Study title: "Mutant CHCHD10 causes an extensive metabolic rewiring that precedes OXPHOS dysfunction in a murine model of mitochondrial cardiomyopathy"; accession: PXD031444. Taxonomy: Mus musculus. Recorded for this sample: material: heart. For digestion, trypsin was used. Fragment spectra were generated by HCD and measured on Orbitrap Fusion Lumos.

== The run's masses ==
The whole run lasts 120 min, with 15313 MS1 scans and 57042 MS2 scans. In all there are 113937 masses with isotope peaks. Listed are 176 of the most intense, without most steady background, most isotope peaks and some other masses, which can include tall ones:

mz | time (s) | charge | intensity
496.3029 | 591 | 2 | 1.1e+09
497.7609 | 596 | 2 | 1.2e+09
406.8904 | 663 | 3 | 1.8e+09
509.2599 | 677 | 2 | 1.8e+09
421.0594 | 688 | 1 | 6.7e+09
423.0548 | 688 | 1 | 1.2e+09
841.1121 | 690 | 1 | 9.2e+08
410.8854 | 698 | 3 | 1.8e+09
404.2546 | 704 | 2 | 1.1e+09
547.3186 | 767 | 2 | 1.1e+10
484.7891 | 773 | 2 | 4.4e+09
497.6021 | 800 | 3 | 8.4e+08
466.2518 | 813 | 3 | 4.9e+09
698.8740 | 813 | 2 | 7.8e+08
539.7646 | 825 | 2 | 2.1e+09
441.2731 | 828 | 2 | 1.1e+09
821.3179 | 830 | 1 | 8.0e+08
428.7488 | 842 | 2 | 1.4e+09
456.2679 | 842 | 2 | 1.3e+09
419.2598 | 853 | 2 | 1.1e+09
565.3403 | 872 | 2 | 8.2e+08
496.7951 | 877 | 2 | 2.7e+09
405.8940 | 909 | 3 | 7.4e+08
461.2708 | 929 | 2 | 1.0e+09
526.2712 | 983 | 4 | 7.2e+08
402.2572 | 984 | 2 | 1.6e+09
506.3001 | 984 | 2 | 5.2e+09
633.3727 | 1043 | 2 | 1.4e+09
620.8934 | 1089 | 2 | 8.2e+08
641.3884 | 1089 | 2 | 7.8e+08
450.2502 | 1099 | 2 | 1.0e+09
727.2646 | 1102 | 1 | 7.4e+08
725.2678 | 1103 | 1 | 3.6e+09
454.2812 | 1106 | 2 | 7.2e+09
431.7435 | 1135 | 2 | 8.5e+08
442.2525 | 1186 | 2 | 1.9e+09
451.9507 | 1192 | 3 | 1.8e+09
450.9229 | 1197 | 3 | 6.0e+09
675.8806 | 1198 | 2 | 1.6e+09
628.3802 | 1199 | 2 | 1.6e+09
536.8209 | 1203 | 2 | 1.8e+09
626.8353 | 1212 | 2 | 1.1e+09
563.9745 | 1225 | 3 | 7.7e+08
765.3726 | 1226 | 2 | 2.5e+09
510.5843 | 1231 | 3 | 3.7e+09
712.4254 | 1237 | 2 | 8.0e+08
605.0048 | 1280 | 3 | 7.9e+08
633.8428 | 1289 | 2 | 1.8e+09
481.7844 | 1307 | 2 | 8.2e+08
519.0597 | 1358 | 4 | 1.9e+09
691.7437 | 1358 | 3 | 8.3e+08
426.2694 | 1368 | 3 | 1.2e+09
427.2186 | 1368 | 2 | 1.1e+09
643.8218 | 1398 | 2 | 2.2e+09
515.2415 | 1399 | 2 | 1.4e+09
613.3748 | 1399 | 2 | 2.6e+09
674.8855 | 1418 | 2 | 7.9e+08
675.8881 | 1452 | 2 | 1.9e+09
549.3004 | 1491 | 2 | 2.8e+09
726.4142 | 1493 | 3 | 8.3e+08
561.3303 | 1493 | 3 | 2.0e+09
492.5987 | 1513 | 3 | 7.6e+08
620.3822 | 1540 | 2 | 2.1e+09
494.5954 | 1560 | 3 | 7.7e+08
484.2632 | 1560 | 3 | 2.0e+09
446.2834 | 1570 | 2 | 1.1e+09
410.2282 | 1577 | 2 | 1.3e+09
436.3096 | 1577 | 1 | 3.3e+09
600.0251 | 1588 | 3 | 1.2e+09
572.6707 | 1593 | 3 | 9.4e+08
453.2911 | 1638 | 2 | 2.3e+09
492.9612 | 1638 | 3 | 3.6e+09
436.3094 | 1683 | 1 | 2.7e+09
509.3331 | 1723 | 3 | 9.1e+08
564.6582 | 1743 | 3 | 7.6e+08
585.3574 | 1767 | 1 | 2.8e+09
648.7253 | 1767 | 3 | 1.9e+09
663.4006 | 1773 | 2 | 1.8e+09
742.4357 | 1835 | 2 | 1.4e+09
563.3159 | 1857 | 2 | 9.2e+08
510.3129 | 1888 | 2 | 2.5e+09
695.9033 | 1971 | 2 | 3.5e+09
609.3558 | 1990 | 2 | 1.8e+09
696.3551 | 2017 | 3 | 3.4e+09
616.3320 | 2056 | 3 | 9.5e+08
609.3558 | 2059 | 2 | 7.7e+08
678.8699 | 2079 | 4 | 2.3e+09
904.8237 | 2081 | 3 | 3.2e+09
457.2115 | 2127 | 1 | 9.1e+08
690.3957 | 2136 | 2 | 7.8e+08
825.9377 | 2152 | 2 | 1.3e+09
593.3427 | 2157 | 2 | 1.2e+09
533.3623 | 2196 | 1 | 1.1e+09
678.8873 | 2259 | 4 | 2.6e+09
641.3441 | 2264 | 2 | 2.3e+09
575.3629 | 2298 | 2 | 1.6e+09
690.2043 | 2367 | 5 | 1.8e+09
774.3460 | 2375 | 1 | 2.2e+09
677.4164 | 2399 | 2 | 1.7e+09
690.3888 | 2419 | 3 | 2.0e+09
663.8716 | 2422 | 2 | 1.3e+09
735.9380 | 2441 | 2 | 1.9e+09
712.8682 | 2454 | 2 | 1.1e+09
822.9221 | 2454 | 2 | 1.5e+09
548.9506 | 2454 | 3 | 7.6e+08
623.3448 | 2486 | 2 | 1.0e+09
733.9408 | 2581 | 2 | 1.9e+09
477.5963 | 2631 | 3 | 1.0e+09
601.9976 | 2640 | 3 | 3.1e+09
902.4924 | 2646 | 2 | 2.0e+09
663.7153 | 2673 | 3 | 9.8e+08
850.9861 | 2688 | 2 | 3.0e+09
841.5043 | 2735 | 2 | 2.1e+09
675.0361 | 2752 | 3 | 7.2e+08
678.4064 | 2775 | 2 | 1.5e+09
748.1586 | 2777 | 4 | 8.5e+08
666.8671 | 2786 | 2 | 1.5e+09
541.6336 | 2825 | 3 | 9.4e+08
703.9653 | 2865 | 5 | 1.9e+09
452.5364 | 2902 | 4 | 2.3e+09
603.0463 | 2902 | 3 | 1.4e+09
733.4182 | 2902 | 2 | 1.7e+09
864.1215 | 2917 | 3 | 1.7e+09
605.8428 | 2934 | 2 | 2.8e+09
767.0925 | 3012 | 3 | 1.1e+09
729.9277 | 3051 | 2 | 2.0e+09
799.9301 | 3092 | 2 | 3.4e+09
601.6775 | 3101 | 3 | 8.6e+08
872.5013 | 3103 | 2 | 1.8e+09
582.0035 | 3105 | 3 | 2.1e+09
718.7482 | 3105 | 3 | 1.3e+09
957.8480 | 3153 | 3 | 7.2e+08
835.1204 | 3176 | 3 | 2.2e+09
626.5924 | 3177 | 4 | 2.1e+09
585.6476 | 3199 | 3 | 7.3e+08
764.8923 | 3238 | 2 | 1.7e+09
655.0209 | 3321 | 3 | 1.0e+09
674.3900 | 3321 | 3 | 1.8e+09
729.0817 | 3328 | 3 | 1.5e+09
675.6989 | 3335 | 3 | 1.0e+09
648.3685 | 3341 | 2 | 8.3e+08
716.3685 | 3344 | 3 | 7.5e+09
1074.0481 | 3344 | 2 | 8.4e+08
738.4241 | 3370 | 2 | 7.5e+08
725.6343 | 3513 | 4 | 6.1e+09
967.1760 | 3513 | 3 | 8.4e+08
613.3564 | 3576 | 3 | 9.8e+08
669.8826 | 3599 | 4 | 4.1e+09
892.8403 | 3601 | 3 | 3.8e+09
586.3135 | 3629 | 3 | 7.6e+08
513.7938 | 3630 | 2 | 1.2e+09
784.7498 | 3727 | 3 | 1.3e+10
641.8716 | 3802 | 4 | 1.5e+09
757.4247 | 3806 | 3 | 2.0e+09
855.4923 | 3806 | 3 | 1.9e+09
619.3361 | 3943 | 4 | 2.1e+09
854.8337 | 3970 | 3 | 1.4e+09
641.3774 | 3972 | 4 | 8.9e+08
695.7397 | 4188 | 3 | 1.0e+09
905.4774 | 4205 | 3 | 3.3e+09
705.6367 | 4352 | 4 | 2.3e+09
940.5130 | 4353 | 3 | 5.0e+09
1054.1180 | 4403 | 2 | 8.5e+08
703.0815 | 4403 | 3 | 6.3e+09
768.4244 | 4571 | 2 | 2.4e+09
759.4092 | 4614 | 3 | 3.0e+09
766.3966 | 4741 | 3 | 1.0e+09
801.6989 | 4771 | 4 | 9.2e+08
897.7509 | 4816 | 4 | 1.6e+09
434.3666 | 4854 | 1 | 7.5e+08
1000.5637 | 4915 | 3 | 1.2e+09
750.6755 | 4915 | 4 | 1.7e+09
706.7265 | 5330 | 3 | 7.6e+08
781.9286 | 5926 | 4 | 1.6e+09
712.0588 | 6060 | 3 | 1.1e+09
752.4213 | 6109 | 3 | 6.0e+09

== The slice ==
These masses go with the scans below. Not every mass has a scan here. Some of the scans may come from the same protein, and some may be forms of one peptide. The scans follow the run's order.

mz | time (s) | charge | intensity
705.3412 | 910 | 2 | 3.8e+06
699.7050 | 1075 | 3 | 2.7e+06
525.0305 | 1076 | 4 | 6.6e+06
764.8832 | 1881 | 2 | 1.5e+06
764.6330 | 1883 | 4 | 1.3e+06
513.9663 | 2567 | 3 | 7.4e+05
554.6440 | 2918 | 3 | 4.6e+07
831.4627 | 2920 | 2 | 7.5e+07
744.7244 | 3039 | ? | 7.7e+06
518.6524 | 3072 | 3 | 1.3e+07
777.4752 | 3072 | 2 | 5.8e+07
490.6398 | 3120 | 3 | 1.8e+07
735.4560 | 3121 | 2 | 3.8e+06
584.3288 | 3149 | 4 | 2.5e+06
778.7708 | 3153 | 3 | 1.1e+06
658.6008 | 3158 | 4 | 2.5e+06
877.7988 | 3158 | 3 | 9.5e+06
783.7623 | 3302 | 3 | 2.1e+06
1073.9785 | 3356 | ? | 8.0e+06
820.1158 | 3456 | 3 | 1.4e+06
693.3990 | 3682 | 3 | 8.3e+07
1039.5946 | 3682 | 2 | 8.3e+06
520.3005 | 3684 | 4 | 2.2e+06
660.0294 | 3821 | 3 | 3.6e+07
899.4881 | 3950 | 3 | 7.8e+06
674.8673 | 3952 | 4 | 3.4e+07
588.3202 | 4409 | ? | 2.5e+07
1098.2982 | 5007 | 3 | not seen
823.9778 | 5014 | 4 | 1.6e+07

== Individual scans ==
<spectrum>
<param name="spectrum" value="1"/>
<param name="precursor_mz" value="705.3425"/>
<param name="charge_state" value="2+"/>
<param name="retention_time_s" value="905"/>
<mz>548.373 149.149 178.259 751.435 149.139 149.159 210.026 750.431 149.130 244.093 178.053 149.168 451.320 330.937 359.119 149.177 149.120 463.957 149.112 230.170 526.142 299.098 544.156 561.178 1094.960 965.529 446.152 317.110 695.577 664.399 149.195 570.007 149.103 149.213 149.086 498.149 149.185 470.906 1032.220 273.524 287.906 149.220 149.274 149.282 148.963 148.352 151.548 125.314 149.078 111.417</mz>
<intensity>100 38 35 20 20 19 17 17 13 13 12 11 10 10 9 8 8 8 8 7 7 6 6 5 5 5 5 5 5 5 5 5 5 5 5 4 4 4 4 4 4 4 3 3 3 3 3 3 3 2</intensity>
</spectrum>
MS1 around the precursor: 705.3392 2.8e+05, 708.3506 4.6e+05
Peak labels:
y(1) +K[TMTpro]	451.32
y(2) +P	548.37
y(4) +SD	750.43
b(3) +DSN	317.11
b(4) +E	446.15
b(5) +D	561.18
b(3)-H2O	299.10
b(5)-NH3	544.16
internal NED	359.12
Likeliest peptide: DSNEDVSDPK[TMTpro]
Conf.: 0.99
Lower-ranked matches: none
From: von Willebrand factor A domain-containing protein 8 (Vwa8, Q8CC88)

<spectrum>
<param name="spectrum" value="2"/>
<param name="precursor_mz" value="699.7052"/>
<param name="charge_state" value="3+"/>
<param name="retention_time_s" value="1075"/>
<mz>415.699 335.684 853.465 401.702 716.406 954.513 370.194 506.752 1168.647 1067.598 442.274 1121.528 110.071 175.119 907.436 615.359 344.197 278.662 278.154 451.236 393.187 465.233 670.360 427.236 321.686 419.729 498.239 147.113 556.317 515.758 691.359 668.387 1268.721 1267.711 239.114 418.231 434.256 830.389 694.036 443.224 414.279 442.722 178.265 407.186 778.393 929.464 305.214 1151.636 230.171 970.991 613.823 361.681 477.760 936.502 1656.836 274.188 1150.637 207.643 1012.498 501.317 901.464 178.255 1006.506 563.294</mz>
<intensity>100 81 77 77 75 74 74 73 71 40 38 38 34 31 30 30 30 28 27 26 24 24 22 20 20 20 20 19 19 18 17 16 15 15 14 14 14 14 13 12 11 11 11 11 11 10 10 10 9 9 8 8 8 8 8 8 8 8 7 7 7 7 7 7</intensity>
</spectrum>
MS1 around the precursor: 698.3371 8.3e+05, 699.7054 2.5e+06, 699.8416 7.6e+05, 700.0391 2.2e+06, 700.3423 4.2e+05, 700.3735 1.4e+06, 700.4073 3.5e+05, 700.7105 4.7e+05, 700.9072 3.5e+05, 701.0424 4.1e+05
Peak labels:
y(1) +R	175.12
y(2) +V	274.19
y(4) +QV	501.32
y(5) +N	615.36
y(6) +T	716.41
y(7) +H	853.47
y(7)++	427.24
y(8) +T	954.51
y(8)++	477.76
y(9) +L	1067.60
y(10) +T	1168.65
y(11) +V	1267.71
b(1) +[TMTpro]-H	442.27
b(2) +N	556.32
b(2)++	278.66
b(3) +N	670.36
b(3)++	335.68
b(4) +C[Carbamidomethyl]	830.39
b(4)++	415.70
b(5) +V	929.46
b(5)++	465.23
b(6)++ +T	515.76
b(9)++ +LTH	691.36
y(7)-H2O++	418.23
y(8)-H2O	936.50
y(10)-H2O	1150.64
b(4)-NH3++	407.19
b(6)-H2O	1012.50
b(6)-H2O++	506.75
b(7)-H2O++	563.29
b(8)-H2O++	613.82
a(1)	414.28
a(5)	901.46
precursor-NH3+++	694.04
internal TH	239.11
internal TNQV	443.22
immonium H	110.07
intact tag	305.21
y(10)-H2O isotope	1151.64
y(11) isotope	1268.72
Likeliest peptide: [TMTpro]-HNNC[Carbamidomethyl]VTLTHTNQVVR
Conf.: 0.99
Lower-ranked matches: none
From: von Willebrand factor A domain-containing protein 8 (Vwa8, Q8CC88)

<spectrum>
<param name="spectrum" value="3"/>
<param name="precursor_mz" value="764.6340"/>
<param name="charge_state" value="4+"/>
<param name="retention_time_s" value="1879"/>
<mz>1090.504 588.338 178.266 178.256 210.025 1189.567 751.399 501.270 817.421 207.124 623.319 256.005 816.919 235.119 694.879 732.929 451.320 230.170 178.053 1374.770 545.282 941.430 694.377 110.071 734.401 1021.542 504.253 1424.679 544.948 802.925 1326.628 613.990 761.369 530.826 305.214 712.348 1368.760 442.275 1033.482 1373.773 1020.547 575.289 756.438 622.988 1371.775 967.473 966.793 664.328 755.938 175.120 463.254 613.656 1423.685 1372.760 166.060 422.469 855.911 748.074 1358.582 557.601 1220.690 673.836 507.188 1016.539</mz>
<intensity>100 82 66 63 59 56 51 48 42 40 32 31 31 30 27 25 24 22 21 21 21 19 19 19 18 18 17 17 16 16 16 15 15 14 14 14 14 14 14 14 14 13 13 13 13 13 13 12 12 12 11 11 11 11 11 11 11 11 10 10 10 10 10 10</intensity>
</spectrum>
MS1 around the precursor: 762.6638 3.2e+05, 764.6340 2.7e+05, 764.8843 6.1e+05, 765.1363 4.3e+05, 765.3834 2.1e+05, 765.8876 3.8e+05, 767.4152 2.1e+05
Peak labels:
y(1) +R	175.12
y(6)	504.25
y(7) +A	575.29
y(8) +W	761.37
y(11) +GNT	1033.48
y(12) +G	1090.50
y(13) +V	1189.57
y(14) +H	1326.63
y(15) +P	1423.69
y(15)++	712.35
b(1) +[TMTpro]-H	442.28
b(4)++ +GK[TMTpro]E	530.83
b(5)++ +D	588.34
b(7)++ +PD	694.38
b(7)+++	463.25
b(8)++ +N	751.40
b(8)+++	501.27
b(9)++ +M	816.92
b(9)+++	544.95
b(11)+++ +PH	622.99
internal GK[TMTpro]ED	734.40
immonium H	110.07
intact tag	305.21
b(9)+++ isotope	545.28
b(7)++ isotope	694.88
b(9)++ isotope	817.42
y(15) isotope	1424.68
Likeliest peptide: [TMTpro]-HGK[TMTpro]EDPDNMPHVGGNTWAGGTGGR
Conf.: 0.99
Lower-ranked matches: none
From: von Willebrand factor A domain-containing protein 8 (Vwa8, Q8CC88)

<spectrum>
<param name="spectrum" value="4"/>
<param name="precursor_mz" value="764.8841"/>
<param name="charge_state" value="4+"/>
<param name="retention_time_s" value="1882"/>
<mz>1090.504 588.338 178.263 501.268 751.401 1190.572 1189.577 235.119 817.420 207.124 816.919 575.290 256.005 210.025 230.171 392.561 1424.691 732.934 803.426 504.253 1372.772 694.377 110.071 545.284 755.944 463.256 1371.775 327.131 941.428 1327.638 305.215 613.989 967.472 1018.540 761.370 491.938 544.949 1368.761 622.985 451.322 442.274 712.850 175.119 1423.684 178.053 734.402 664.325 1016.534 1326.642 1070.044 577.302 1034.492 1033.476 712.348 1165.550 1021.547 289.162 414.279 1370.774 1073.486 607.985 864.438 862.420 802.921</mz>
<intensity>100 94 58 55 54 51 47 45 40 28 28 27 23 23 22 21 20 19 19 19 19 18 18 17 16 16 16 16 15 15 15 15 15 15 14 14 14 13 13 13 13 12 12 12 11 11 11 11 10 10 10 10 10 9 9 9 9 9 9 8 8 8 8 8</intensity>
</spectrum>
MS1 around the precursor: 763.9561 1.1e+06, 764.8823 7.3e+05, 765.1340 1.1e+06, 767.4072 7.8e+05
Peak labels:
y(1) +R	175.12
y(3) +GG	289.16
y(6) +GGT	504.25
y(7) +A	575.29
y(8) +W	761.37
y(9) +T	862.42
y(11) +GN	1033.48
y(12) +G	1090.50
y(13) +V	1189.58
y(14) +H	1326.64
y(15) +P	1423.68
y(15)++	712.35
b(1) +[TMTpro]-H	442.27
b(5)++	588.34
b(5)+++	392.56
b(7)++ +PD	694.38
b(7)+++	463.26
b(8)++ +N	751.40
b(8)+++	501.27
b(9)++ +M	816.92
b(9)+++	544.95
b(10)+++ +P	577.30
b(11)+++ +H	622.99
y(12)-NH3	1073.49
a(1)	414.28
internal PH-CO	207.12
internal PH	235.12
internal PDN	327.13
internal GK[TMTpro]ED	734.40
immonium H	110.07
intact tag	305.22
b(9)+++ isotope	545.28
y(15)++ isotope	712.85
b(9)++ isotope	817.42
y(13) isotope	1190.57
y(14) isotope	1327.64
y(15) isotope	1424.69
Likeliest peptide: [TMTpro]-HGK[TMTpro]EDPDNMPHVGGNTWAGGTGGR via the M+1 peak
Conf.: 0.99
Lower-ranked matches: none
From: von Willebrand factor A domain-containing protein 8 (Vwa8, Q8CC88)

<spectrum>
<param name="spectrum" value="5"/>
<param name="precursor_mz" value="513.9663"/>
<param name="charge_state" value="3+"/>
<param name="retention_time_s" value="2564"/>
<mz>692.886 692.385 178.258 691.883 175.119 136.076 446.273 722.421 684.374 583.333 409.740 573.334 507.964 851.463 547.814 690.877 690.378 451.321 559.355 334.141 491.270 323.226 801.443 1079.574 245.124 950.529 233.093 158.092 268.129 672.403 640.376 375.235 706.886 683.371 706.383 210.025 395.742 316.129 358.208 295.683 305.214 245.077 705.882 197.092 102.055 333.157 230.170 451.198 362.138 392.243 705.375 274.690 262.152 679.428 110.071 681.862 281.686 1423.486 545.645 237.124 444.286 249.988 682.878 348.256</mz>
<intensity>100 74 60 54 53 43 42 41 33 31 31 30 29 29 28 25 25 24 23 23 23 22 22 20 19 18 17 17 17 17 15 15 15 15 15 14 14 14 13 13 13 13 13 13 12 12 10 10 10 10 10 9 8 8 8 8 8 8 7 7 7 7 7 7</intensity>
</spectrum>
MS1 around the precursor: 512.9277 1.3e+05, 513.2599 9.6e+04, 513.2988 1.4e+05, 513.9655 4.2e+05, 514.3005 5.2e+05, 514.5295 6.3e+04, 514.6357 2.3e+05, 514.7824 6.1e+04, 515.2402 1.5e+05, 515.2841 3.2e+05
Peak labels:
y(1) +R	175.12
y(2) +S	262.15
y(3) +L	375.24
y(4) +A	446.27
y(5) +I	559.36
y(6) +Y	722.42
y(7) +E	851.46
y(8) +V	950.53
y(9) +E	1079.57
b(2)++ +[TMTpro]-RE	295.68
b(4)++ +VE	409.74
b(5)++ +Y	491.27
b(6)++ +I	547.81
b(7)++ +A	583.33
y(1)-NH3	158.09
y(2)-NH3	245.12
y(3)-NH3	358.21
b(2)-NH3	573.33
b(3)-NH3	672.40
b(4)-NH3	801.44
precursor-H2O+++	507.96
immonium E	102.06
immonium Y	136.08
intact tag	305.21
Likeliest peptide: [TMTpro]-REVEYIALSR
Conf.: 0.99
Lower-ranked matches: none
From: von Willebrand factor A domain-containing protein 8 (Vwa8, Q8CC88)

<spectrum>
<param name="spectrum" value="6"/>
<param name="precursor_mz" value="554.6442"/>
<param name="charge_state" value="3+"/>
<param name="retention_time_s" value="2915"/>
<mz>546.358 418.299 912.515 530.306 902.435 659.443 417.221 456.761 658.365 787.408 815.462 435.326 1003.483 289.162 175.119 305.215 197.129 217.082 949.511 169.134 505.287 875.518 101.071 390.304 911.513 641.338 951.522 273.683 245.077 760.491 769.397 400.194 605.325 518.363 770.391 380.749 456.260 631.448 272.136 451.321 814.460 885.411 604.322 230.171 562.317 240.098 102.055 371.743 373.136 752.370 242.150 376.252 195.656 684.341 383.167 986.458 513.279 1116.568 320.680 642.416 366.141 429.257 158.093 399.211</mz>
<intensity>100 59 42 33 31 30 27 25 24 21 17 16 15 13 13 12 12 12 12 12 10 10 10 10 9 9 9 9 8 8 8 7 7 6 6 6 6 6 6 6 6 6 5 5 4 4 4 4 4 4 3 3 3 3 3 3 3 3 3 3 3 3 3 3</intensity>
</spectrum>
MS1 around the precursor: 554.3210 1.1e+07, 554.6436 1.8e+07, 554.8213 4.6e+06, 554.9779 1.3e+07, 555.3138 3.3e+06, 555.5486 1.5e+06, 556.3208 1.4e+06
Peak labels:
y(1) +R	175.12
y(2) +N	289.16
y(3) +Q	417.22
y(4) +L	530.31
y(5) +Q	658.37
y(6) +E	787.41
y(7) +D	902.44
y(8) +T	1003.48
y(9) +L	1116.57
b(1) +[TMTpro]-L	418.30
b(2) +Q	546.36
b(3) +L	659.44
b(4) +T	760.49
b(5) +D	875.52
y(1)-NH3	158.09
y(2)-NH3	272.14
y(3)-H2O	399.21
y(3)-NH3	400.19
y(4)-NH3	513.28
y(5)-NH3	641.34
y(6)-H2O	769.40
y(7)-NH3	885.41
y(8)-NH3	986.46
b(3)-NH3	642.42
a(1)	390.30
a(2)	518.36
a(3)	631.45
internal TD	217.08
internal QL	242.15
internal DE	245.08
internal DEQ	373.14
immonium Q	101.07
immonium E	102.06
intact tag	305.22
Likeliest peptide: [TMTpro]-LQLTDEQLQNR
Conf.: 0.99
Lower-ranked matches: none
From: von Willebrand factor A domain-containing protein 8 (Vwa8, Q8CC88)

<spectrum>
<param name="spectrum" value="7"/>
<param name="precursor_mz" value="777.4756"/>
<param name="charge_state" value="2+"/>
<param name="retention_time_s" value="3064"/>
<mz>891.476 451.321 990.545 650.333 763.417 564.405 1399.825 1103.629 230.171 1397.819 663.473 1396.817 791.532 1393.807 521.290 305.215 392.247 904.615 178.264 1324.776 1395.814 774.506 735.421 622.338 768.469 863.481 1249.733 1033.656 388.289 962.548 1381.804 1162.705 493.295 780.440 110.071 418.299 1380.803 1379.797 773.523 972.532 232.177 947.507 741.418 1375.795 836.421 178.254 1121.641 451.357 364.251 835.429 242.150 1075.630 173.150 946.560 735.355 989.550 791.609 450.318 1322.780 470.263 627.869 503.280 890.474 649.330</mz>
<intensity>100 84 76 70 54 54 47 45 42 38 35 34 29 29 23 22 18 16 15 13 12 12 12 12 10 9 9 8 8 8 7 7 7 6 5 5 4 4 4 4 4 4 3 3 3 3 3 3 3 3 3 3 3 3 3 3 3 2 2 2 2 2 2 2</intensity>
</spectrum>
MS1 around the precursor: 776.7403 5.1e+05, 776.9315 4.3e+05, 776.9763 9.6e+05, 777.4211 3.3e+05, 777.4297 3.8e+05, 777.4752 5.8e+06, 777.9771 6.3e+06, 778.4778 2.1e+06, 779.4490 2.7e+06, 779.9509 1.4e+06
Peak labels:
y(1) +K[TMTpro]	451.32
y(2) +I	564.41
y(3) +V	663.47
y(4) +Q	791.53
y(5) +I	904.62
y(6) +E	1033.66
y(7) +E	1162.71
b(1) +[TMTpro]-S	392.25
b(2) +E	521.29
b(3) +E	650.33
b(4) +I	763.42
b(5) +Q	891.48
b(6) +V	990.55
b(7) +I	1103.63
y(4)-H2O	773.52
y(4)-NH3	774.51
b(2)-H2O	503.28
b(6)-H2O	972.53
a(1)	364.25
a(2)	493.30
a(3)	622.34
a(4)	735.42
a(5)	863.48
a(6)	962.55
a(7)	1075.63
precursor-H2O++	768.47
internal IQ	242.15
internal EIQV	470.26
intact tag	305.22
Likeliest peptide: [TMTpro]-SEEIQVIK[TMTpro]
Conf.: 0.99
Lower-ranked matches: none
From: von Willebrand factor A domain-containing protein 8 (Vwa8, Q8CC88)

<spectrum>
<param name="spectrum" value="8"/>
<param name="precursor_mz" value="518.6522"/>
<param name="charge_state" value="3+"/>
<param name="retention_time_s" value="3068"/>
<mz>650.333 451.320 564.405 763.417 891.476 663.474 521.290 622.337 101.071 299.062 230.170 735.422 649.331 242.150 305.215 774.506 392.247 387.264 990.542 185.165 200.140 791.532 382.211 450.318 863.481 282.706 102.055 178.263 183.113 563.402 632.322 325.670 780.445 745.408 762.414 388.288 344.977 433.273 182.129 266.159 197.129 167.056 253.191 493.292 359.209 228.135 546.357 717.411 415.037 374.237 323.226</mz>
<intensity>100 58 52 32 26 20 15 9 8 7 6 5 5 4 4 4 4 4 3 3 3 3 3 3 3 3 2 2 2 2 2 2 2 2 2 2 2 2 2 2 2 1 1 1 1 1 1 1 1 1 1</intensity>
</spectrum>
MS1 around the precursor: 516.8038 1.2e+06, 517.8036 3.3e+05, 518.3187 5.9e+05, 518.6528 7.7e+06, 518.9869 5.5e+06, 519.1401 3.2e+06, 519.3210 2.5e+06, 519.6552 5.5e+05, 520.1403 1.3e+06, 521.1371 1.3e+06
The same neutral mass as scan 7, in a different charge state and at about the same time. Recurring here: scan 7's b(3), b(4), b(5), b(6), y(1), y(2), y(3) and y(4).
Peak labels:
y(1) +K[TMTpro]	451.32
y(2) +I	564.41
y(2)++	282.71
y(3) +V	663.47
y(4) +Q	791.53
b(1) +[TMTpro]-S	392.25
b(2) +E	521.29
b(3) +E	650.33
b(4) +I	763.42
b(5) +Q	891.48
b(6) +V	990.54
y(4)-NH3	774.51
b(3)-H2O	632.32
b(4)-H2O	745.41
a(2)	493.29
a(3)	622.34
a(4)	735.42
a(5)	863.48
internal QV-CO	200.14
internal QV	228.14
internal IQ	242.15
immonium Q	101.07
immonium E	102.06
intact tag	305.22
Likeliest peptide: [TMTpro]-SEEIQVIK[TMTpro]
Conf.: 0.99
Lower-ranked matches: none
From: von Willebrand factor A domain-containing protein 8 (Vwa8, Q8CC88)

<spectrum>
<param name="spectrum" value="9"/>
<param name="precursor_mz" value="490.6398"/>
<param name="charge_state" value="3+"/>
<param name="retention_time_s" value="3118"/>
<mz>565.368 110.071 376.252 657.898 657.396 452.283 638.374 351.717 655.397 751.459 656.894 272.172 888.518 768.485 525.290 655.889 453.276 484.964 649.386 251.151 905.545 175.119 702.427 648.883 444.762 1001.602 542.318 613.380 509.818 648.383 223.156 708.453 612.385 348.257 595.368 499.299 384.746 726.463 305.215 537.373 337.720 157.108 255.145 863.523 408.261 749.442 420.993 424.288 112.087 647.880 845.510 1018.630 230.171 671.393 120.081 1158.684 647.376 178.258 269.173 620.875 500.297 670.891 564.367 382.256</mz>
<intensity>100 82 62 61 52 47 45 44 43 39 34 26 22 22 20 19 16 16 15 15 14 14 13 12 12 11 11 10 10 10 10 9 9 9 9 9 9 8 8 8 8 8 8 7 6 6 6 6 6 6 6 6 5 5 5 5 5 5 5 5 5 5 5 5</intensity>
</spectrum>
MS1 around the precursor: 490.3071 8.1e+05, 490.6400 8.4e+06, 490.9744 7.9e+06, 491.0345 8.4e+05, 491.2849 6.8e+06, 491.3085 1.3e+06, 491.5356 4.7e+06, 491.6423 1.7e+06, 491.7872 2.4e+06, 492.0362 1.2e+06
Peak labels:
y(1) +R	175.12
y(2) +P	272.17
y(4) +NR	542.32
y(5) +L	655.40
y(6) +L	768.49
y(6)++	384.75
y(7) +H	905.55
y(7)++	453.28
y(8) +L	1018.63
y(8)++	509.82
b(1) +[TMTpro]-F	452.28
b(2) +L	565.37
b(3) +H	702.43
b(3)++	351.72
b(4)++ +L	408.26
y(1)-H2O	157.11
y(2)-NH3	255.15
y(4)-NH3	525.29
y(5)-NH3	638.37
y(6)-NH3	751.46
y(7)-NH3	888.52
y(7)-NH3++	444.76
y(8)-NH3	1001.60
a(1)	424.29
a(2)	537.37
precursor-NH3+++	484.96
internal LH-CO	223.16
internal LH	251.15
immonium H	110.07
immonium R-NH3	112.09
immonium F	120.08
intact tag	305.22
Likeliest peptide: [TMTpro]-FLHLLNRPR
Conf.: 0.99
Lower-ranked matches: none
From: von Willebrand factor A domain-containing protein 8 (Vwa8, Q8CC88)

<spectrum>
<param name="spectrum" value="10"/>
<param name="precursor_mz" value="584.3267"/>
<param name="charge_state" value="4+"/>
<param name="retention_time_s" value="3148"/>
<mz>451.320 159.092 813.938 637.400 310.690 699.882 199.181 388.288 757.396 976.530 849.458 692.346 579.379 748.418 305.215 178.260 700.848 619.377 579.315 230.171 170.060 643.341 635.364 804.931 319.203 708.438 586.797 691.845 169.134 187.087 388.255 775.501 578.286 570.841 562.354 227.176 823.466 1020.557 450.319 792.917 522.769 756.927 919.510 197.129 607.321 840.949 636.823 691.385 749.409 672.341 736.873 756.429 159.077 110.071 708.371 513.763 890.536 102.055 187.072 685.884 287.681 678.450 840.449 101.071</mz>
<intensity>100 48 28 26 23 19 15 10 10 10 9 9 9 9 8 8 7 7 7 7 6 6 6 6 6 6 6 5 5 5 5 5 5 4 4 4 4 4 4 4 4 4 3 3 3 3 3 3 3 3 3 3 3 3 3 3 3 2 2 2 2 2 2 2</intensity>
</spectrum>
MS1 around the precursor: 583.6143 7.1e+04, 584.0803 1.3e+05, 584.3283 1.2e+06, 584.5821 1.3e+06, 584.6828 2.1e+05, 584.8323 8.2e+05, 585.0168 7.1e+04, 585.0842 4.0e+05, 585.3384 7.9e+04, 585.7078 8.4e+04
Peak labels:
y(1) +K[TMTpro]	451.32
y(2) +W	637.40
y(2)++	319.20
y(3) +A	708.44
y(4) +D	823.47
b(2) +LL	227.18
b(5) +QDH	607.32
b(6) +T	708.37
b(7)++ +K[TMTpro]	570.84
b(8)++ +E	635.36
b(9)++ +E	699.88
b(10)++ +L	756.43
b(11)++ +D	813.94
b(12)++ +A	849.46
y(2)-NH3++	310.69
b(11)-H2O++	804.93
b(12)-H2O++	840.45
b(12)-NH3++	840.95
a(2)	199.18
internal DA-CO	159.08
internal DA	187.07
internal K[TMTpro]E	562.35
immonium Q	101.07
immonium E	102.06
immonium H	110.07
immonium W	159.09
intact tag	305.22
b(10)++ isotope	756.93
Likeliest peptide: LLQDHTK[TMTpro]EELDAWK[TMTpro]
Conf.: 0.90
Lower-ranked matches: none
From: von Willebrand factor A domain-containing protein 8 (Vwa8, Q8CC88)

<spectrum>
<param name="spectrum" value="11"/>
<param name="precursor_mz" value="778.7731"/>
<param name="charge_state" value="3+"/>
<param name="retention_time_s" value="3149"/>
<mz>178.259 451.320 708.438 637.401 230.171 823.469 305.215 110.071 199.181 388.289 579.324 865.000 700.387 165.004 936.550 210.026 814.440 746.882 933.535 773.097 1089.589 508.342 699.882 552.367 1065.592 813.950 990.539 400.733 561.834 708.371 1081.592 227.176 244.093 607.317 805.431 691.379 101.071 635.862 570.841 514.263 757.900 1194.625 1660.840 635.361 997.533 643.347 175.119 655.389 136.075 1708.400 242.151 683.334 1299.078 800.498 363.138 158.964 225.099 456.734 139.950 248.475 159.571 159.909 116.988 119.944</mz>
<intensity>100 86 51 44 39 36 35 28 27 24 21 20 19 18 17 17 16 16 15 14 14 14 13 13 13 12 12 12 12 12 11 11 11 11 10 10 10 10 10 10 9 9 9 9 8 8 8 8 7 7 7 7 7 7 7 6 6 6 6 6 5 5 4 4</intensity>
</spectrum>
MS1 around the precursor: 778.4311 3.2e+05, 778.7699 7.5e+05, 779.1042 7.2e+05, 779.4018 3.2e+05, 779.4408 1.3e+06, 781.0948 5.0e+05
The same neutral mass as scan 10, in a different charge state and at about the same time. Recurring here: that scan's b(6), b(7)++, b(8)++, b(9)++, y(1), y(2), y(3) and y(4).
Peak labels:
y(1) +K[TMTpro]	451.32
y(2) +W	637.40
y(3) +A	708.44
y(4) +D	823.47
y(5) +L	936.55
y(6) +E	1065.59
y(7) +E	1194.63
y(11)++	990.54
b(2) +LL	227.18
b(5) +QDH	607.32
b(6) +T	708.37
b(7)++ +K[TMTpro]	570.84
b(8)++ +E	635.36
b(9)++ +E	699.88
b(7)-H2O++	561.83
b(11)-NH3++	805.43
a(2)	199.18
a(5)	579.32
precursor-NH3+++	773.10
internal LQ	242.15
internal QD	244.09
immonium Q	101.07
immonium H	110.07
intact tag	305.22
b(8)++ isotope	635.86
b(9)++ isotope	700.39
Likeliest peptide: LLQDHTK[TMTpro]EELDAWK[TMTpro]
Conf.: 0.99
Lower-ranked matches: none
From: von Willebrand factor A domain-containing protein 8 (Vwa8, Q8CC88)

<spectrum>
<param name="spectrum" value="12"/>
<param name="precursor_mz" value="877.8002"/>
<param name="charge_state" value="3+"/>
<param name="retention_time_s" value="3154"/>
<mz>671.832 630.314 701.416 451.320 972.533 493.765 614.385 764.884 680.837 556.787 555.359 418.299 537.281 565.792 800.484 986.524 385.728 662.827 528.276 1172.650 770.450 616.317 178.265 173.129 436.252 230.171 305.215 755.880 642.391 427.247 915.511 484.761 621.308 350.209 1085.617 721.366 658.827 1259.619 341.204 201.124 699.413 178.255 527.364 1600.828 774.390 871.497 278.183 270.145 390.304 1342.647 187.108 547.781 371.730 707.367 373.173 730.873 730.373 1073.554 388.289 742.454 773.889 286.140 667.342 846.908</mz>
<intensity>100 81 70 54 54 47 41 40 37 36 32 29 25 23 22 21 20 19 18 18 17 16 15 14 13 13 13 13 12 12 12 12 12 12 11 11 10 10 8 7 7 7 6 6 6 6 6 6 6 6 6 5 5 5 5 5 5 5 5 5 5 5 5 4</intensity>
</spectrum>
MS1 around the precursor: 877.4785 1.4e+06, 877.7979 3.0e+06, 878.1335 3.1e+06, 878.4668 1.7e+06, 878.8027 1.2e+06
Peak labels:
y(1) +K[TMTpro]	451.32
y(2) +Y	614.39
y(3) +S	701.42
y(4) +V	800.48
y(5) +D	915.51
y(6) +G	972.53
y(7) +I	1085.62
y(8) +S	1172.65
b(1) +[TMTpro]-L	418.30
b(2) +H	555.36
b(2)++	278.18
b(3) +S	642.39
b(4) +G	699.41
b(4)++	350.21
b(5) +A	770.45
b(5)++	385.73
b(6) +T	871.50
b(6)++	436.25
b(7) +D	986.52
b(7)++	493.77
b(8) +S	1073.55
b(8)++	537.28
b(9)++ +G	565.79
b(10) +E	1259.62
b(10)++	630.31
b(11)++ +T	680.84
b(12)++ +V	730.37
b(13)++ +S	773.89
b(4)-H2O++	341.20
b(6)-H2O++	427.25
b(7)-H2O++	484.76
b(8)-H2O++	528.28
b(9)-H2O++	556.79
b(10)-H2O++	621.31
b(11)-H2O	1342.65
b(11)-H2O++	671.83
b(12)-H2O++	721.37
b(13)-H2O++	764.88
a(1)	390.30
a(2)	527.36
a(5)	742.45
internal TV-CO	173.13
internal VS	187.11
internal TV	201.12
internal IGD	286.14
internal SIGD	373.17
intact tag	305.22
b(12)++ isotope	730.87
b(13)++ isotope	774.39
Likeliest peptide: [TMTpro]-LHSGATDSGETVSIGDVSYK[TMTpro]
Conf.: 0.99
Lower-ranked matches: none
From: von Willebrand factor A domain-containing protein 8 (Vwa8, Q8CC88)

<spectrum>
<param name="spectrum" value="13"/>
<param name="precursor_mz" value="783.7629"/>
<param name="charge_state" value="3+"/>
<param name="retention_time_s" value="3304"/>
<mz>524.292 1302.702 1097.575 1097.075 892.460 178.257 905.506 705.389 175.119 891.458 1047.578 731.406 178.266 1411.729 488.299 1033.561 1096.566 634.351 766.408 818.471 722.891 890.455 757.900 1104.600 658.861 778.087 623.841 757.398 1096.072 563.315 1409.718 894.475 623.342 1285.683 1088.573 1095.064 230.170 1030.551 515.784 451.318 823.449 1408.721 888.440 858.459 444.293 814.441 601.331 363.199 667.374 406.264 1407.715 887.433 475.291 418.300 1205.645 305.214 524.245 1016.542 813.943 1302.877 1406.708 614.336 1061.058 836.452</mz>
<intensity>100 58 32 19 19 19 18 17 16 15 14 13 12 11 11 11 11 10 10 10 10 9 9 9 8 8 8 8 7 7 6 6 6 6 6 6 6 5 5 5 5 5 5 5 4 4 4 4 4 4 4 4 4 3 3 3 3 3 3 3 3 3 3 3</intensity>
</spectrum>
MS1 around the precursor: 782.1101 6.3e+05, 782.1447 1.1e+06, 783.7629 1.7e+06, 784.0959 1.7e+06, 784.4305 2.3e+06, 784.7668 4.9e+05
Peak labels:
y(1) +R	175.12
y(3) +ST	363.20
y(5) +SL	563.32
y(6) +A	634.35
y(7) +A	705.39
y(8) +L	818.47
y(9) +S	905.51
y(10) +Q	1033.56
y(11) +A	1104.60
y(12) +T	1205.65
y(13) +P	1302.70
y(17)++	888.44
b(1) +[TMTpro]-L	418.30
b(6)	1047.58
b(6)++	524.29
b(8)++ +PT	623.34
b(9)++ +A	658.86
b(10)++ +Q	722.89
b(11)++ +S	766.41
b(13)++ +LA	858.46
y(10)-NH3	1016.54
y(13)-NH3	1285.68
b(6)-NH3	1030.55
b(6)-NH3++	515.78
b(8)-H2O++	614.34
b(11)-H2O++	757.40
b(11)-NH3++	757.90
b(12)-H2O++	813.94
b(12)-NH3++	814.44
precursor-NH3+++	778.09
intact tag	305.21
b(8)++ isotope	623.84
Likeliest peptide: [TMTpro]-LRETQDPTAQSLAASLSTR
Conf.: 0.99
Lower-ranked matches: none
From: von Willebrand factor A domain-containing protein 8 (Vwa8, Q8CC88)

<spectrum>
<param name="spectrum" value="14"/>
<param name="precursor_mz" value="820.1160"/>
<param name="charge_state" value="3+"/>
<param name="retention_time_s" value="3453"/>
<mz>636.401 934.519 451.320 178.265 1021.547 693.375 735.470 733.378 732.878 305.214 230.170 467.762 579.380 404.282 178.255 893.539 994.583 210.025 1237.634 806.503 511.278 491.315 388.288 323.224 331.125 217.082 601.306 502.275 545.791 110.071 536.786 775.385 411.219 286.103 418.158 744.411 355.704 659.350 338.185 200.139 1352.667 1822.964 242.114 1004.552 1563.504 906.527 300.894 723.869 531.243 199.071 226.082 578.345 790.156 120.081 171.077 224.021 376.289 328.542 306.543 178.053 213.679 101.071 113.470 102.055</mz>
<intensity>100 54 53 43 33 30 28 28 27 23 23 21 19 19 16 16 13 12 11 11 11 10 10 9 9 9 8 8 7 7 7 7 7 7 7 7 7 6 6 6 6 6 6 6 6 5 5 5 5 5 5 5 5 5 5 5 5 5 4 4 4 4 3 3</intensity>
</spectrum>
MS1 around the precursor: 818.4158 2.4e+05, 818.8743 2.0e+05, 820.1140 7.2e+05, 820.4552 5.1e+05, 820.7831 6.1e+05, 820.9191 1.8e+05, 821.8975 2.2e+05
Peak labels:
y(1) +K[TMTpro]	451.32
y(2) +Q	579.38
y(3) +G	636.40
y(4) +V	735.47
y(5) +A	806.50
y(6) +S	893.54
y(7) +T	994.58
b(1) +[TMTpro]-V	404.28
b(2) +S	491.32
b(3) +S	578.35
b(4) +D	693.38
b(6) +QL	934.52
b(7) +S	1021.55
b(9) +SE	1237.63
a(1)	376.29
a(6)	906.53
internal SE-H2O	199.07
internal SE	217.08
internal SDQ	331.13
internal SSDQ	418.16
immonium Q	101.07
immonium E	102.06
intact tag	305.21
Likeliest peptide: [TMTpro]-VSSDQLSSENLTSAVGQK[TMTpro]
Conf.: 0.99
Lower-ranked matches: none
From: von Willebrand factor A domain-containing protein 8 (Vwa8, Q8CC88)

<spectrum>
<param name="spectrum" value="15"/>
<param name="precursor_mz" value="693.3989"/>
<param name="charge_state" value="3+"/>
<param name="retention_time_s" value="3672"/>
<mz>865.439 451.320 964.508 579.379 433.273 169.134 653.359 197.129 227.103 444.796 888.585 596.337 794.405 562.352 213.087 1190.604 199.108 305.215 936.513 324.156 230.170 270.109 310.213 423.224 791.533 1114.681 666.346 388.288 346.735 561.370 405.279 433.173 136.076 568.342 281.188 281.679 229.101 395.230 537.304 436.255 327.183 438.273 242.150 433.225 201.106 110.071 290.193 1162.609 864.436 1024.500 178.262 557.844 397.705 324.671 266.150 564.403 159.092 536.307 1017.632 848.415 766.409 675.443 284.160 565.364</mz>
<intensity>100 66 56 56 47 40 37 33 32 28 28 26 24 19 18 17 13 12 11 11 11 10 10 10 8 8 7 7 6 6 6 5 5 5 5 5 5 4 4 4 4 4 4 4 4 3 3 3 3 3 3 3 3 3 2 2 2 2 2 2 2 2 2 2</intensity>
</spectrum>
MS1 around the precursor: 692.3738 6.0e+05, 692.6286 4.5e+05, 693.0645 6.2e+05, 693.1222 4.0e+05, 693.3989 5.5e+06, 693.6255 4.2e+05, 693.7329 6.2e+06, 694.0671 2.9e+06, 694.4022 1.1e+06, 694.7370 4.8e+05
Peak labels:
y(1) +K[TMTpro]	451.32
y(2) +Q	579.38
y(2)++	290.19
y(3)++ +L	346.74
y(4) +V	791.53
y(5) +P	888.59
y(5)++	444.80
y(6) +E	1017.63
y(7) +P	1114.68
y(7)++	557.84
b(1) +[TMTpro]-Q	433.27
b(2) +Y	596.34
b(3) +G	653.36
b(5) +PD	865.44
b(6) +V	964.51
b(8) +PE	1190.60
y(2)-H2O	561.37
y(2)-NH3	562.35
y(2)-NH3++	281.68
y(3)-NH3	675.44
b(5)-NH3	848.42
a(1)	405.28
a(2)	568.34
a(6)	936.51
a(8)	1162.61
internal VP-CO	169.13
internal VP	197.13
internal PE-CO	199.11
internal PD	213.09
internal PE	227.10
internal LQ	242.15
internal GPD	270.11
internal PVL	310.21
internal PEP	324.16
internal VPEP	423.22
internal YGPD	433.17
internal PVLQ	438.27
internal PEPVL	536.31
immonium Y	136.08
intact tag	305.22
Likeliest peptide: [TMTpro]-QYGPDVPEPVLQK[TMTpro]
Conf.: 0.99
Lower-ranked matches: none
From: von Willebrand factor A domain-containing protein 8 (Vwa8, Q8CC88)

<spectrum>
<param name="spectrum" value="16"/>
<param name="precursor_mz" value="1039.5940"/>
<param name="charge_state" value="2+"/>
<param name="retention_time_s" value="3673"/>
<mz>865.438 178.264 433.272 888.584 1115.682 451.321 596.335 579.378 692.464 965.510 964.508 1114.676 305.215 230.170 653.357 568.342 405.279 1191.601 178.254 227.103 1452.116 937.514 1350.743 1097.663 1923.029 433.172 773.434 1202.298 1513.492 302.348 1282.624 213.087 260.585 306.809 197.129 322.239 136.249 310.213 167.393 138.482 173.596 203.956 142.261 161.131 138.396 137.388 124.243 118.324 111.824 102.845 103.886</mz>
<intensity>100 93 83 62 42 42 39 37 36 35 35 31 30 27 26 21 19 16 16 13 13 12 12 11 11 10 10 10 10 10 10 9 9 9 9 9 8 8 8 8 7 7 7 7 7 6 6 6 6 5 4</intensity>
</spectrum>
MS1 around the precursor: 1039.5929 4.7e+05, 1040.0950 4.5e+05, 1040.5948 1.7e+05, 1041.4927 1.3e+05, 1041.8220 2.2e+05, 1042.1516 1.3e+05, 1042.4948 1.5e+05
Same neutral mass as scan 15, in a different charge state and at about the same time. Shared peaks include that scan's b(2), b(3), b(5), b(6), y(1), y(2), y(5) and y(7).
Peak labels:
y(1) +K[TMTpro]	451.32
y(2) +Q	579.38
y(3) +L	692.46
y(5) +PV	888.58
y(7) +PE	1114.68
b(1) +[TMTpro]-Q	433.27
b(2) +Y	596.34
b(3) +G	653.36
b(5) +PD	865.44
b(6) +V	964.51
y(7)-NH3	1097.66
a(1)	405.28
a(2)	568.34
internal VP	197.13
internal PD	213.09
internal PE	227.10
internal PVL	310.21
internal YGPD	433.17
intact tag	305.22
b(6) isotope	965.51
y(7) isotope	1115.68
Likeliest peptide: [TMTpro]-QYGPDVPEPVLQK[TMTpro]
Conf.: 0.99
Lower-ranked matches: none
From: von Willebrand factor A domain-containing protein 8 (Vwa8, Q8CC88)

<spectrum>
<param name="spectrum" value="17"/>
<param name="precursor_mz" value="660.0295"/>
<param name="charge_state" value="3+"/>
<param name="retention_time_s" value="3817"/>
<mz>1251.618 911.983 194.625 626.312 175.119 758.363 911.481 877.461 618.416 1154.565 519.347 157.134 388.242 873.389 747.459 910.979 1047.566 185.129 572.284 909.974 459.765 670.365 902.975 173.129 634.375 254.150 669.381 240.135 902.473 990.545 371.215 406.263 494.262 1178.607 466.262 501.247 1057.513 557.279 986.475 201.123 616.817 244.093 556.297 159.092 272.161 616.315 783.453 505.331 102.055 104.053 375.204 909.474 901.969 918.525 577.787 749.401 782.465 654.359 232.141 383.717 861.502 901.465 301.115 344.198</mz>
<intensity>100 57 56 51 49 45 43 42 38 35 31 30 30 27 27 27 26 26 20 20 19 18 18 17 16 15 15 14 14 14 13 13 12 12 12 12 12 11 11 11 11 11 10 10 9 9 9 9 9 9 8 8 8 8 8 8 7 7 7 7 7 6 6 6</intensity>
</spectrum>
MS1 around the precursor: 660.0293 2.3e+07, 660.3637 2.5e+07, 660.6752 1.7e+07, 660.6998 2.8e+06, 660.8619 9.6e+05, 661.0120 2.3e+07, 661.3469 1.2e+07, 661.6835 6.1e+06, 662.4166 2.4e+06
Peak labels:
y(1) +R	175.12
y(3) +GR	388.24
y(3)++	194.63
y(6)++ +LAD	344.20
y(8)++ +MI	466.26
y(11)++ +NGE	616.32
b(1) +[TMTpro]-T	406.26
b(2) +L	519.35
b(3) +V	618.42
b(4) +E	747.46
b(5) +N	861.50
b(6) +G	918.53
b(7) +E	1047.57
b(8) +M	1178.61
y(3)-NH3	371.22
y(5)-H2O	556.30
y(5)-NH3	557.28
y(6)-H2O	669.38
y(6)-NH3	670.37
y(7)-H2O	782.47
y(7)-NH3	783.45
precursor-NH3+++	654.36
internal ADG	244.09
internal ENG	301.12
immonium E	102.06
immonium M	104.05
y(11)++ isotope	616.82
Likeliest peptide: [TMTpro]-TLVENGEMILADGRR
Conf.: 0.99
Lower-ranked matches: none
From: von Willebrand factor A domain-containing protein 8 (Vwa8, Q8CC88)

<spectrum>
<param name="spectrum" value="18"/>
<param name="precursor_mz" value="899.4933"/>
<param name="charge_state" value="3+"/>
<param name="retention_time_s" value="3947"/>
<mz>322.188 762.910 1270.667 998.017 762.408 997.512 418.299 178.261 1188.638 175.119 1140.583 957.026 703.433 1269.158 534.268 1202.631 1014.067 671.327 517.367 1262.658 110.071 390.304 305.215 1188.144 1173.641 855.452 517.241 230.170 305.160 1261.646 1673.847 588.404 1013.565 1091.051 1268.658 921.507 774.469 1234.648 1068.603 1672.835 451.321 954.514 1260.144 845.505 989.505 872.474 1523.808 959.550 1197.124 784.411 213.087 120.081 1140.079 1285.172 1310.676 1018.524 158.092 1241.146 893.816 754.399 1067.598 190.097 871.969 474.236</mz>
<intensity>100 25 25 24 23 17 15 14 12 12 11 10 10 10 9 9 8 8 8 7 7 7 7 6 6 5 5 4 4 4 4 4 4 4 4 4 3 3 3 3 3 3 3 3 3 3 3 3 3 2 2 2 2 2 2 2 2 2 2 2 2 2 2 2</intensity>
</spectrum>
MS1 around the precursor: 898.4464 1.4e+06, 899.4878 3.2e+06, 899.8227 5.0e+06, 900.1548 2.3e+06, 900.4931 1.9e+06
Peak labels:
y(1) +R	175.12
y(2) +F	322.19
y(4) +PD	534.27
y(5) +H	671.33
y(6) +I	784.41
y(7) +A	855.45
y(8) +V	954.51
y(9) +L	1067.60
y(11) +EN	1310.68
y(13) +GR	1523.81
y(13)++	762.41
y(18)++	997.51
y(21)++ +VAD	1140.08
b(1) +[TMTpro]-I	418.30
b(2) +V	517.37
b(3) +A	588.40
b(4) +D	703.43
b(5) +A	774.47
b(6) +A	845.51
b(7) +N	959.55
b(9) +VD	1173.64
b(14)++	871.97
b(15)++ +V	921.51
b(16)++ +A	957.03
b(17)++ +I	1013.57
b(20)++ +HPD	1188.14
y(1)-NH3	158.09
y(2)-NH3	305.16
y(4)-NH3	517.24
a(1)	390.30
precursor-NH3+++	893.82
internal PD	213.09
immonium H	110.07
immonium F	120.08
intact tag	305.22
y(13)++ isotope	762.91
b(14)++ isotope	872.47
y(18)++ isotope	998.02
b(17)++ isotope	1014.07
b(20)++ isotope	1188.64
Likeliest peptide: [TMTpro]-IVADAANVDGRENLVAIHPDFR
Conf.: 0.90
Lower-ranked matches: none
From: von Willebrand factor A domain-containing protein 8 (Vwa8, Q8CC88)

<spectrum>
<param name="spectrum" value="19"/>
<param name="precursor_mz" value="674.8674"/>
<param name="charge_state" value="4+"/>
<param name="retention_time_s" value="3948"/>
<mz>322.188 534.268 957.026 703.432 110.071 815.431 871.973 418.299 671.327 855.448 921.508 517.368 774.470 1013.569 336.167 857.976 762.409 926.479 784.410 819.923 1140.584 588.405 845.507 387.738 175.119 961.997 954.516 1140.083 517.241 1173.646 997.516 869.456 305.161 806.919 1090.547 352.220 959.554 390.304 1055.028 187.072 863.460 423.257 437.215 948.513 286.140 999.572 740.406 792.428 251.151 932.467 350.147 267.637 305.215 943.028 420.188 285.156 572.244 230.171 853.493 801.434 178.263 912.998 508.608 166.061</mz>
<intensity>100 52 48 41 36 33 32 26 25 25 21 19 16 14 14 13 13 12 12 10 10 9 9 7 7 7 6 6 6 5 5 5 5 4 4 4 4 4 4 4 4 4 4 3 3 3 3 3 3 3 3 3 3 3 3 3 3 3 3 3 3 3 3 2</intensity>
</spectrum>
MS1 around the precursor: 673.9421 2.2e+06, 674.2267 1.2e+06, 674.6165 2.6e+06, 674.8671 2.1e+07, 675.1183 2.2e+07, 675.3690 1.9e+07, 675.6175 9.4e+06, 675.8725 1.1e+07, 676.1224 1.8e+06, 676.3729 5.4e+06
The same neutral mass as scan 18, at another charge and at about the same time. Shared peaks include that scan's y(4), y(5), y(6), y(7), y(8), y(13)++, y(18)++ and y(21)++.
Peak labels:
y(1) +R	175.12
y(2) +F	322.19
y(3) +D	437.22
y(4) +P	534.27
y(4)++	267.64
y(5) +H	671.33
y(5)++	336.17
y(6) +I	784.41
y(7) +A	855.45
y(8) +V	954.52
y(13)++	762.41
y(13)+++	508.61
y(14)++ +D	819.92
y(15)++ +V	869.46
y(16)++ +N	926.48
y(17)++ +A	962.00
y(18)++ +A	997.52
y(19)++ +D	1055.03
y(20)++ +A	1090.55
y(21)++ +V	1140.08
b(1) +[TMTpro]-I	418.30
b(2) +V	517.37
b(3) +A	588.41
b(4) +D	703.43
b(5) +A	774.47
b(6) +A	845.51
b(7) +N	959.55
b(9) +VD	1173.65
b(13)++	815.43
b(14)++ +L	871.97
b(15)++ +V	921.51
b(16)++ +A	957.03
b(17)++ +I	1013.57
b(20)+++ +HPD	792.43
y(2)-NH3	305.16
y(3)-NH3	420.19
y(4)-NH3	517.24
b(13)-NH3++	806.92
b(14)-NH3++	863.46
b(15)-NH3++	913.00
b(16)-NH3++	948.51
a(1)	390.30
internal AD	187.07
internal IH	251.15
internal ANV	285.16
internal VAD	286.14
internal HPD	350.15
immonium H	110.07
intact tag	305.22
y(21)++ isotope	1140.58
Likeliest peptide: [TMTpro]-IVADAANVDGRENLVAIHPDFR
Conf.: 0.99
Lower-ranked matches: none
From: von Willebrand factor A domain-containing protein 8 (Vwa8, Q8CC88)

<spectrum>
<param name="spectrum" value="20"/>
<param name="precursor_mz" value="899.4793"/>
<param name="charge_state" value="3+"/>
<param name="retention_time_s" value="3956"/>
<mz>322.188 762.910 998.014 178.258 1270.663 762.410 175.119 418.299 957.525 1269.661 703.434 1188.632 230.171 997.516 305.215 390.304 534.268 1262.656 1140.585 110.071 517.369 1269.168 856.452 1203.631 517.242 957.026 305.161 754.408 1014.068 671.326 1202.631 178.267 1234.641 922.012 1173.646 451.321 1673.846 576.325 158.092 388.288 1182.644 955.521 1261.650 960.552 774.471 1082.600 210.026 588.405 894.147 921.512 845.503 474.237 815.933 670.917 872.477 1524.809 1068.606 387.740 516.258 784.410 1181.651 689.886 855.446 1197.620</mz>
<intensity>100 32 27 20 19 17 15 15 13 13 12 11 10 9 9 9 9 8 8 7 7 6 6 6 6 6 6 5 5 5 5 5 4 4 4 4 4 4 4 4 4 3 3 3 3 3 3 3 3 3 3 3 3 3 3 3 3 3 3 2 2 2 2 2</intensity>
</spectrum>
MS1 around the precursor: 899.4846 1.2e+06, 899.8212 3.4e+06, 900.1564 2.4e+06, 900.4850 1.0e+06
The same neutral mass as scan 19, at another charge and at about the same time. Shared peaks include scan 19's y(1), y(2), y(4), y(5), y(6), y(7), y(13)++ and y(18)++.
Peak labels:
y(1) +R	175.12
y(2) +F	322.19
y(4) +PD	534.27
y(5) +H	671.33
y(6) +I	784.41
y(7) +A	855.45
y(10) +NLV	1181.65
y(13)++ +GRE	762.41
y(18)++	997.52
b(1) +[TMTpro]-I	418.30
b(2) +V	517.37
b(3) +A	588.41
b(4) +D	703.43
b(5) +A	774.47
b(6) +A	845.50
b(9) +NVD	1173.65
b(15)++	921.51
b(16)++ +A	957.03
y(1)-NH3	158.09
y(2)-NH3	305.16
y(4)-H2O	516.26
y(4)-NH3	517.24
a(1)	390.30
immonium H	110.07
intact tag	305.22
b(15)++ isotope	922.01
y(10) isotope	1182.64
Likeliest peptide: [TMTpro]-IVADAANVDGRENLVAIHPDFR
Conf.: 0.90
Lower-ranked matches: none
From: von Willebrand factor A domain-containing protein 8 (Vwa8, Q8CC88)

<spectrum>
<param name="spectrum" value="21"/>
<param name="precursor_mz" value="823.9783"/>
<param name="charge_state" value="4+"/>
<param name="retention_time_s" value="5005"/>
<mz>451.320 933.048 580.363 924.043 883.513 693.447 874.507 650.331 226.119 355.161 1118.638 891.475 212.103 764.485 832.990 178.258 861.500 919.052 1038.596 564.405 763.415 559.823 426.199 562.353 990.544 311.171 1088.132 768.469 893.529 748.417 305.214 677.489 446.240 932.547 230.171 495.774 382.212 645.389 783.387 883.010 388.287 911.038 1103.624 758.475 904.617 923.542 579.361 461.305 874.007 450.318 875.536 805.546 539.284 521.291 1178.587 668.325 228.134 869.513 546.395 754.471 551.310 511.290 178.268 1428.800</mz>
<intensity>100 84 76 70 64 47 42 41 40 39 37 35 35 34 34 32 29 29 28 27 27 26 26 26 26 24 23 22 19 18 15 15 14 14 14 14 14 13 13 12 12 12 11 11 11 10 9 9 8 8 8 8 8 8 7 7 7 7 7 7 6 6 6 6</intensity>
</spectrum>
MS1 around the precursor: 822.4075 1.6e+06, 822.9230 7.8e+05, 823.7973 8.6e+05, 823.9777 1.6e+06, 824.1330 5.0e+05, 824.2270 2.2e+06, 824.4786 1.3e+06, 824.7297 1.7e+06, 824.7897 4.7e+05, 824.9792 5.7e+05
Compared with scan 7, the neutral mass is about 1738.95 Da heavier. Recurring here: that scan's b(2), b(3), b(4), b(5), b(6), b(7) and y(1).
Peak labels:
y(1) +K[TMTpro]	451.32
y(2) +E	580.36
y(3) +L	693.45
y(4) +A	764.49
y(5) +E	893.53
y(7) +PQ	1118.64
y(7)++	559.82
y(10) +PNV	1428.80
b(2) +[TMTpro]-SE	521.29
b(3) +E	650.33
b(4) +I	763.42
b(5) +Q	891.48
b(6) +V	990.54
b(7) +I	1103.62
b(8)++ +K[TMTpro]	768.47
b(9)++ +E	832.99
b(10)++ +T	883.51
b(11)++ +V	933.05
b(13)++ +PN	1038.60
b(14)++ +V	1088.13
y(2)-H2O	562.35
y(7)-NH3++	551.31
b(10)-H2O++	874.51
b(11)-H2O++	924.04
internal PN	212.10
internal PQ	226.12
internal QV	228.13
internal VPN	311.17
internal PQE	355.16
internal PQEA	426.20
internal PQEAL	539.28
internal IK[TMTpro]	546.40
internal PQEALE	668.33
intact tag	305.21
Likeliest peptide: [TMTpro]-SEEIQVIK[TMTpro]ETVPNVPQEALEK[TMTpro]
Conf.: 0.99
Lower-ranked matches: none
From: von Willebrand factor A domain-containing protein 8 (Vwa8, Q8CC88)

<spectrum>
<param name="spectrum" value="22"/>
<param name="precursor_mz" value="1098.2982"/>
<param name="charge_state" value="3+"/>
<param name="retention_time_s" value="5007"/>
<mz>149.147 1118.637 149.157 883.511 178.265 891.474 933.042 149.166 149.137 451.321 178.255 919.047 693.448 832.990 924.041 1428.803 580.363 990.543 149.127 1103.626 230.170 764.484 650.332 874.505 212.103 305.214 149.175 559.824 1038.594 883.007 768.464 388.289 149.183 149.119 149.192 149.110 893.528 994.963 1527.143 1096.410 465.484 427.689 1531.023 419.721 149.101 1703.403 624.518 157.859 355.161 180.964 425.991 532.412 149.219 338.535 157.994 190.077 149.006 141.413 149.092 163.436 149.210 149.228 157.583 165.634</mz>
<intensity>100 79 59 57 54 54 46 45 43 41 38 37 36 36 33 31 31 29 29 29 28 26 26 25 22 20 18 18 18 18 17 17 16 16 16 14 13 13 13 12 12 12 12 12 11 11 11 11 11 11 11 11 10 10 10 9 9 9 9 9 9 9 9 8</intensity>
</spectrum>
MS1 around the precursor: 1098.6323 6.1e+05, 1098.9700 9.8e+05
Same neutral mass as scan 21, at another charge and at about the same time. Shared peaks include that scan's y(1), y(2), y(3), y(4), y(5), y(7), y(7)++ and y(10).
Peak labels:
y(1) +K[TMTpro]	451.32
y(2) +E	580.36
y(3) +L	693.45
y(4) +A	764.48
y(5) +E	893.53
y(7) +PQ	1118.64
y(7)++	559.82
y(10) +PNV	1428.80
b(3) +[TMTpro]-SEE	650.33
b(5) +IQ	891.47
b(6) +V	990.54
b(7) +I	1103.63
b(8)++ +K[TMTpro]	768.46
b(9)++ +E	832.99
b(10)++ +T	883.51
b(11)++ +V	933.04
b(13)++ +PN	1038.59
b(10)-H2O++	874.51
b(11)-H2O++	924.04
internal PN	212.10
internal PQE	355.16
intact tag	305.21
Likeliest peptide: [TMTpro]-SEEIQVIK[TMTpro]ETVPNVPQEALEK[TMTpro]
Conf.: 0.99
Lower-ranked matches: none
From: von Willebrand factor A domain-containing protein 8 (Vwa8, Q8CC88)

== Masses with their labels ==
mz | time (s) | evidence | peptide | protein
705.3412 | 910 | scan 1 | DSNEDVSDPK[TMTpro] | Vwa8
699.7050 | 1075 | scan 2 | [TMTpro]-HNNC[Carbamidomethyl]VTLTHTNQVVR | Vwa8
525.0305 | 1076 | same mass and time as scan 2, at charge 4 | [TMTpro]-HNNC[Carbamidomethyl]VTLTHTNQVVR | Vwa8
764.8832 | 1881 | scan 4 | [TMTpro]-HGK[TMTpro]EDPDNMPHVGGNTWAGGTGGR via the M+1 peak | Vwa8
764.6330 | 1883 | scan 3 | [TMTpro]-HGK[TMTpro]EDPDNMPHVGGNTWAGGTGGR | Vwa8
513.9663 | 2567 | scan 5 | [TMTpro]-REVEYIALSR | Vwa8
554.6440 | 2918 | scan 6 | [TMTpro]-LQLTDEQLQNR | Vwa8
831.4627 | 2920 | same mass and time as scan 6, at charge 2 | [TMTpro]-LQLTDEQLQNR | Vwa8
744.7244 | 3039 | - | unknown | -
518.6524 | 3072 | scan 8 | [TMTpro]-SEEIQVIK[TMTpro] | Vwa8
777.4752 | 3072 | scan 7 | [TMTpro]-SEEIQVIK[TMTpro] | Vwa8
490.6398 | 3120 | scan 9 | [TMTpro]-FLHLLNRPR | Vwa8
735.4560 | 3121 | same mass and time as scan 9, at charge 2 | [TMTpro]-FLHLLNRPR | Vwa8
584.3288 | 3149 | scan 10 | LLQDHTK[TMTpro]EELDAWK[TMTpro] | Vwa8
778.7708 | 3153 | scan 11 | LLQDHTK[TMTpro]EELDAWK[TMTpro] | Vwa8
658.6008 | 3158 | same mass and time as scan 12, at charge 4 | [TMTpro]-LHSGATDSGETVSIGDVSYK[TMTpro] | Vwa8
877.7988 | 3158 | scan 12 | [TMTpro]-LHSGATDSGETVSIGDVSYK[TMTpro] | Vwa8
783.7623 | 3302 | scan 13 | [TMTpro]-LRETQDPTAQSLAASLSTR | Vwa8
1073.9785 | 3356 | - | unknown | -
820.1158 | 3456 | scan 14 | [TMTpro]-VSSDQLSSENLTSAVGQK[TMTpro] | Vwa8
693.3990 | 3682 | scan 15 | [TMTpro]-QYGPDVPEPVLQK[TMTpro] | Vwa8
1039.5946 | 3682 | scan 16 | [TMTpro]-QYGPDVPEPVLQK[TMTpro] | Vwa8
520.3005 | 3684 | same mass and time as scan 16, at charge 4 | [TMTpro]-QYGPDVPEPVLQK[TMTpro] | Vwa8
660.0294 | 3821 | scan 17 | [TMTpro]-TLVENGEMILADGRR | Vwa8
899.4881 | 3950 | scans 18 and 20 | [TMTpro]-IVADAANVDGRENLVAIHPDFR | Vwa8
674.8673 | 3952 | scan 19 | [TMTpro]-IVADAANVDGRENLVAIHPDFR | Vwa8
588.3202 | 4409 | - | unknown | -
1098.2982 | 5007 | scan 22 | [TMTpro]-SEEIQVIK[TMTpro]ETVPNVPQEALEK[TMTpro] | Vwa8
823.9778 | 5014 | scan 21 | [TMTpro]-SEEIQVIK[TMTpro]ETVPNVPQEALEK[TMTpro] | Vwa8

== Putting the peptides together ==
- Scans 1, 2, 3, 4, 5, 6, 7, 8, 9, 10, 11, 12, 13, 14, 15, 16, 17, 18, 19, 20, 21 and 22: 15 peptides of von Willebrand factor A domain-containing protein 8 (Vwa8, Q8CC88). These scans cover residues 46-65, 128-137, 214-227, 556-566, 613-633, 641-659, 793-801, 861-897, 941-953, 1334-1351, 1412-1426 and 1543-1576 of its 1905 residues.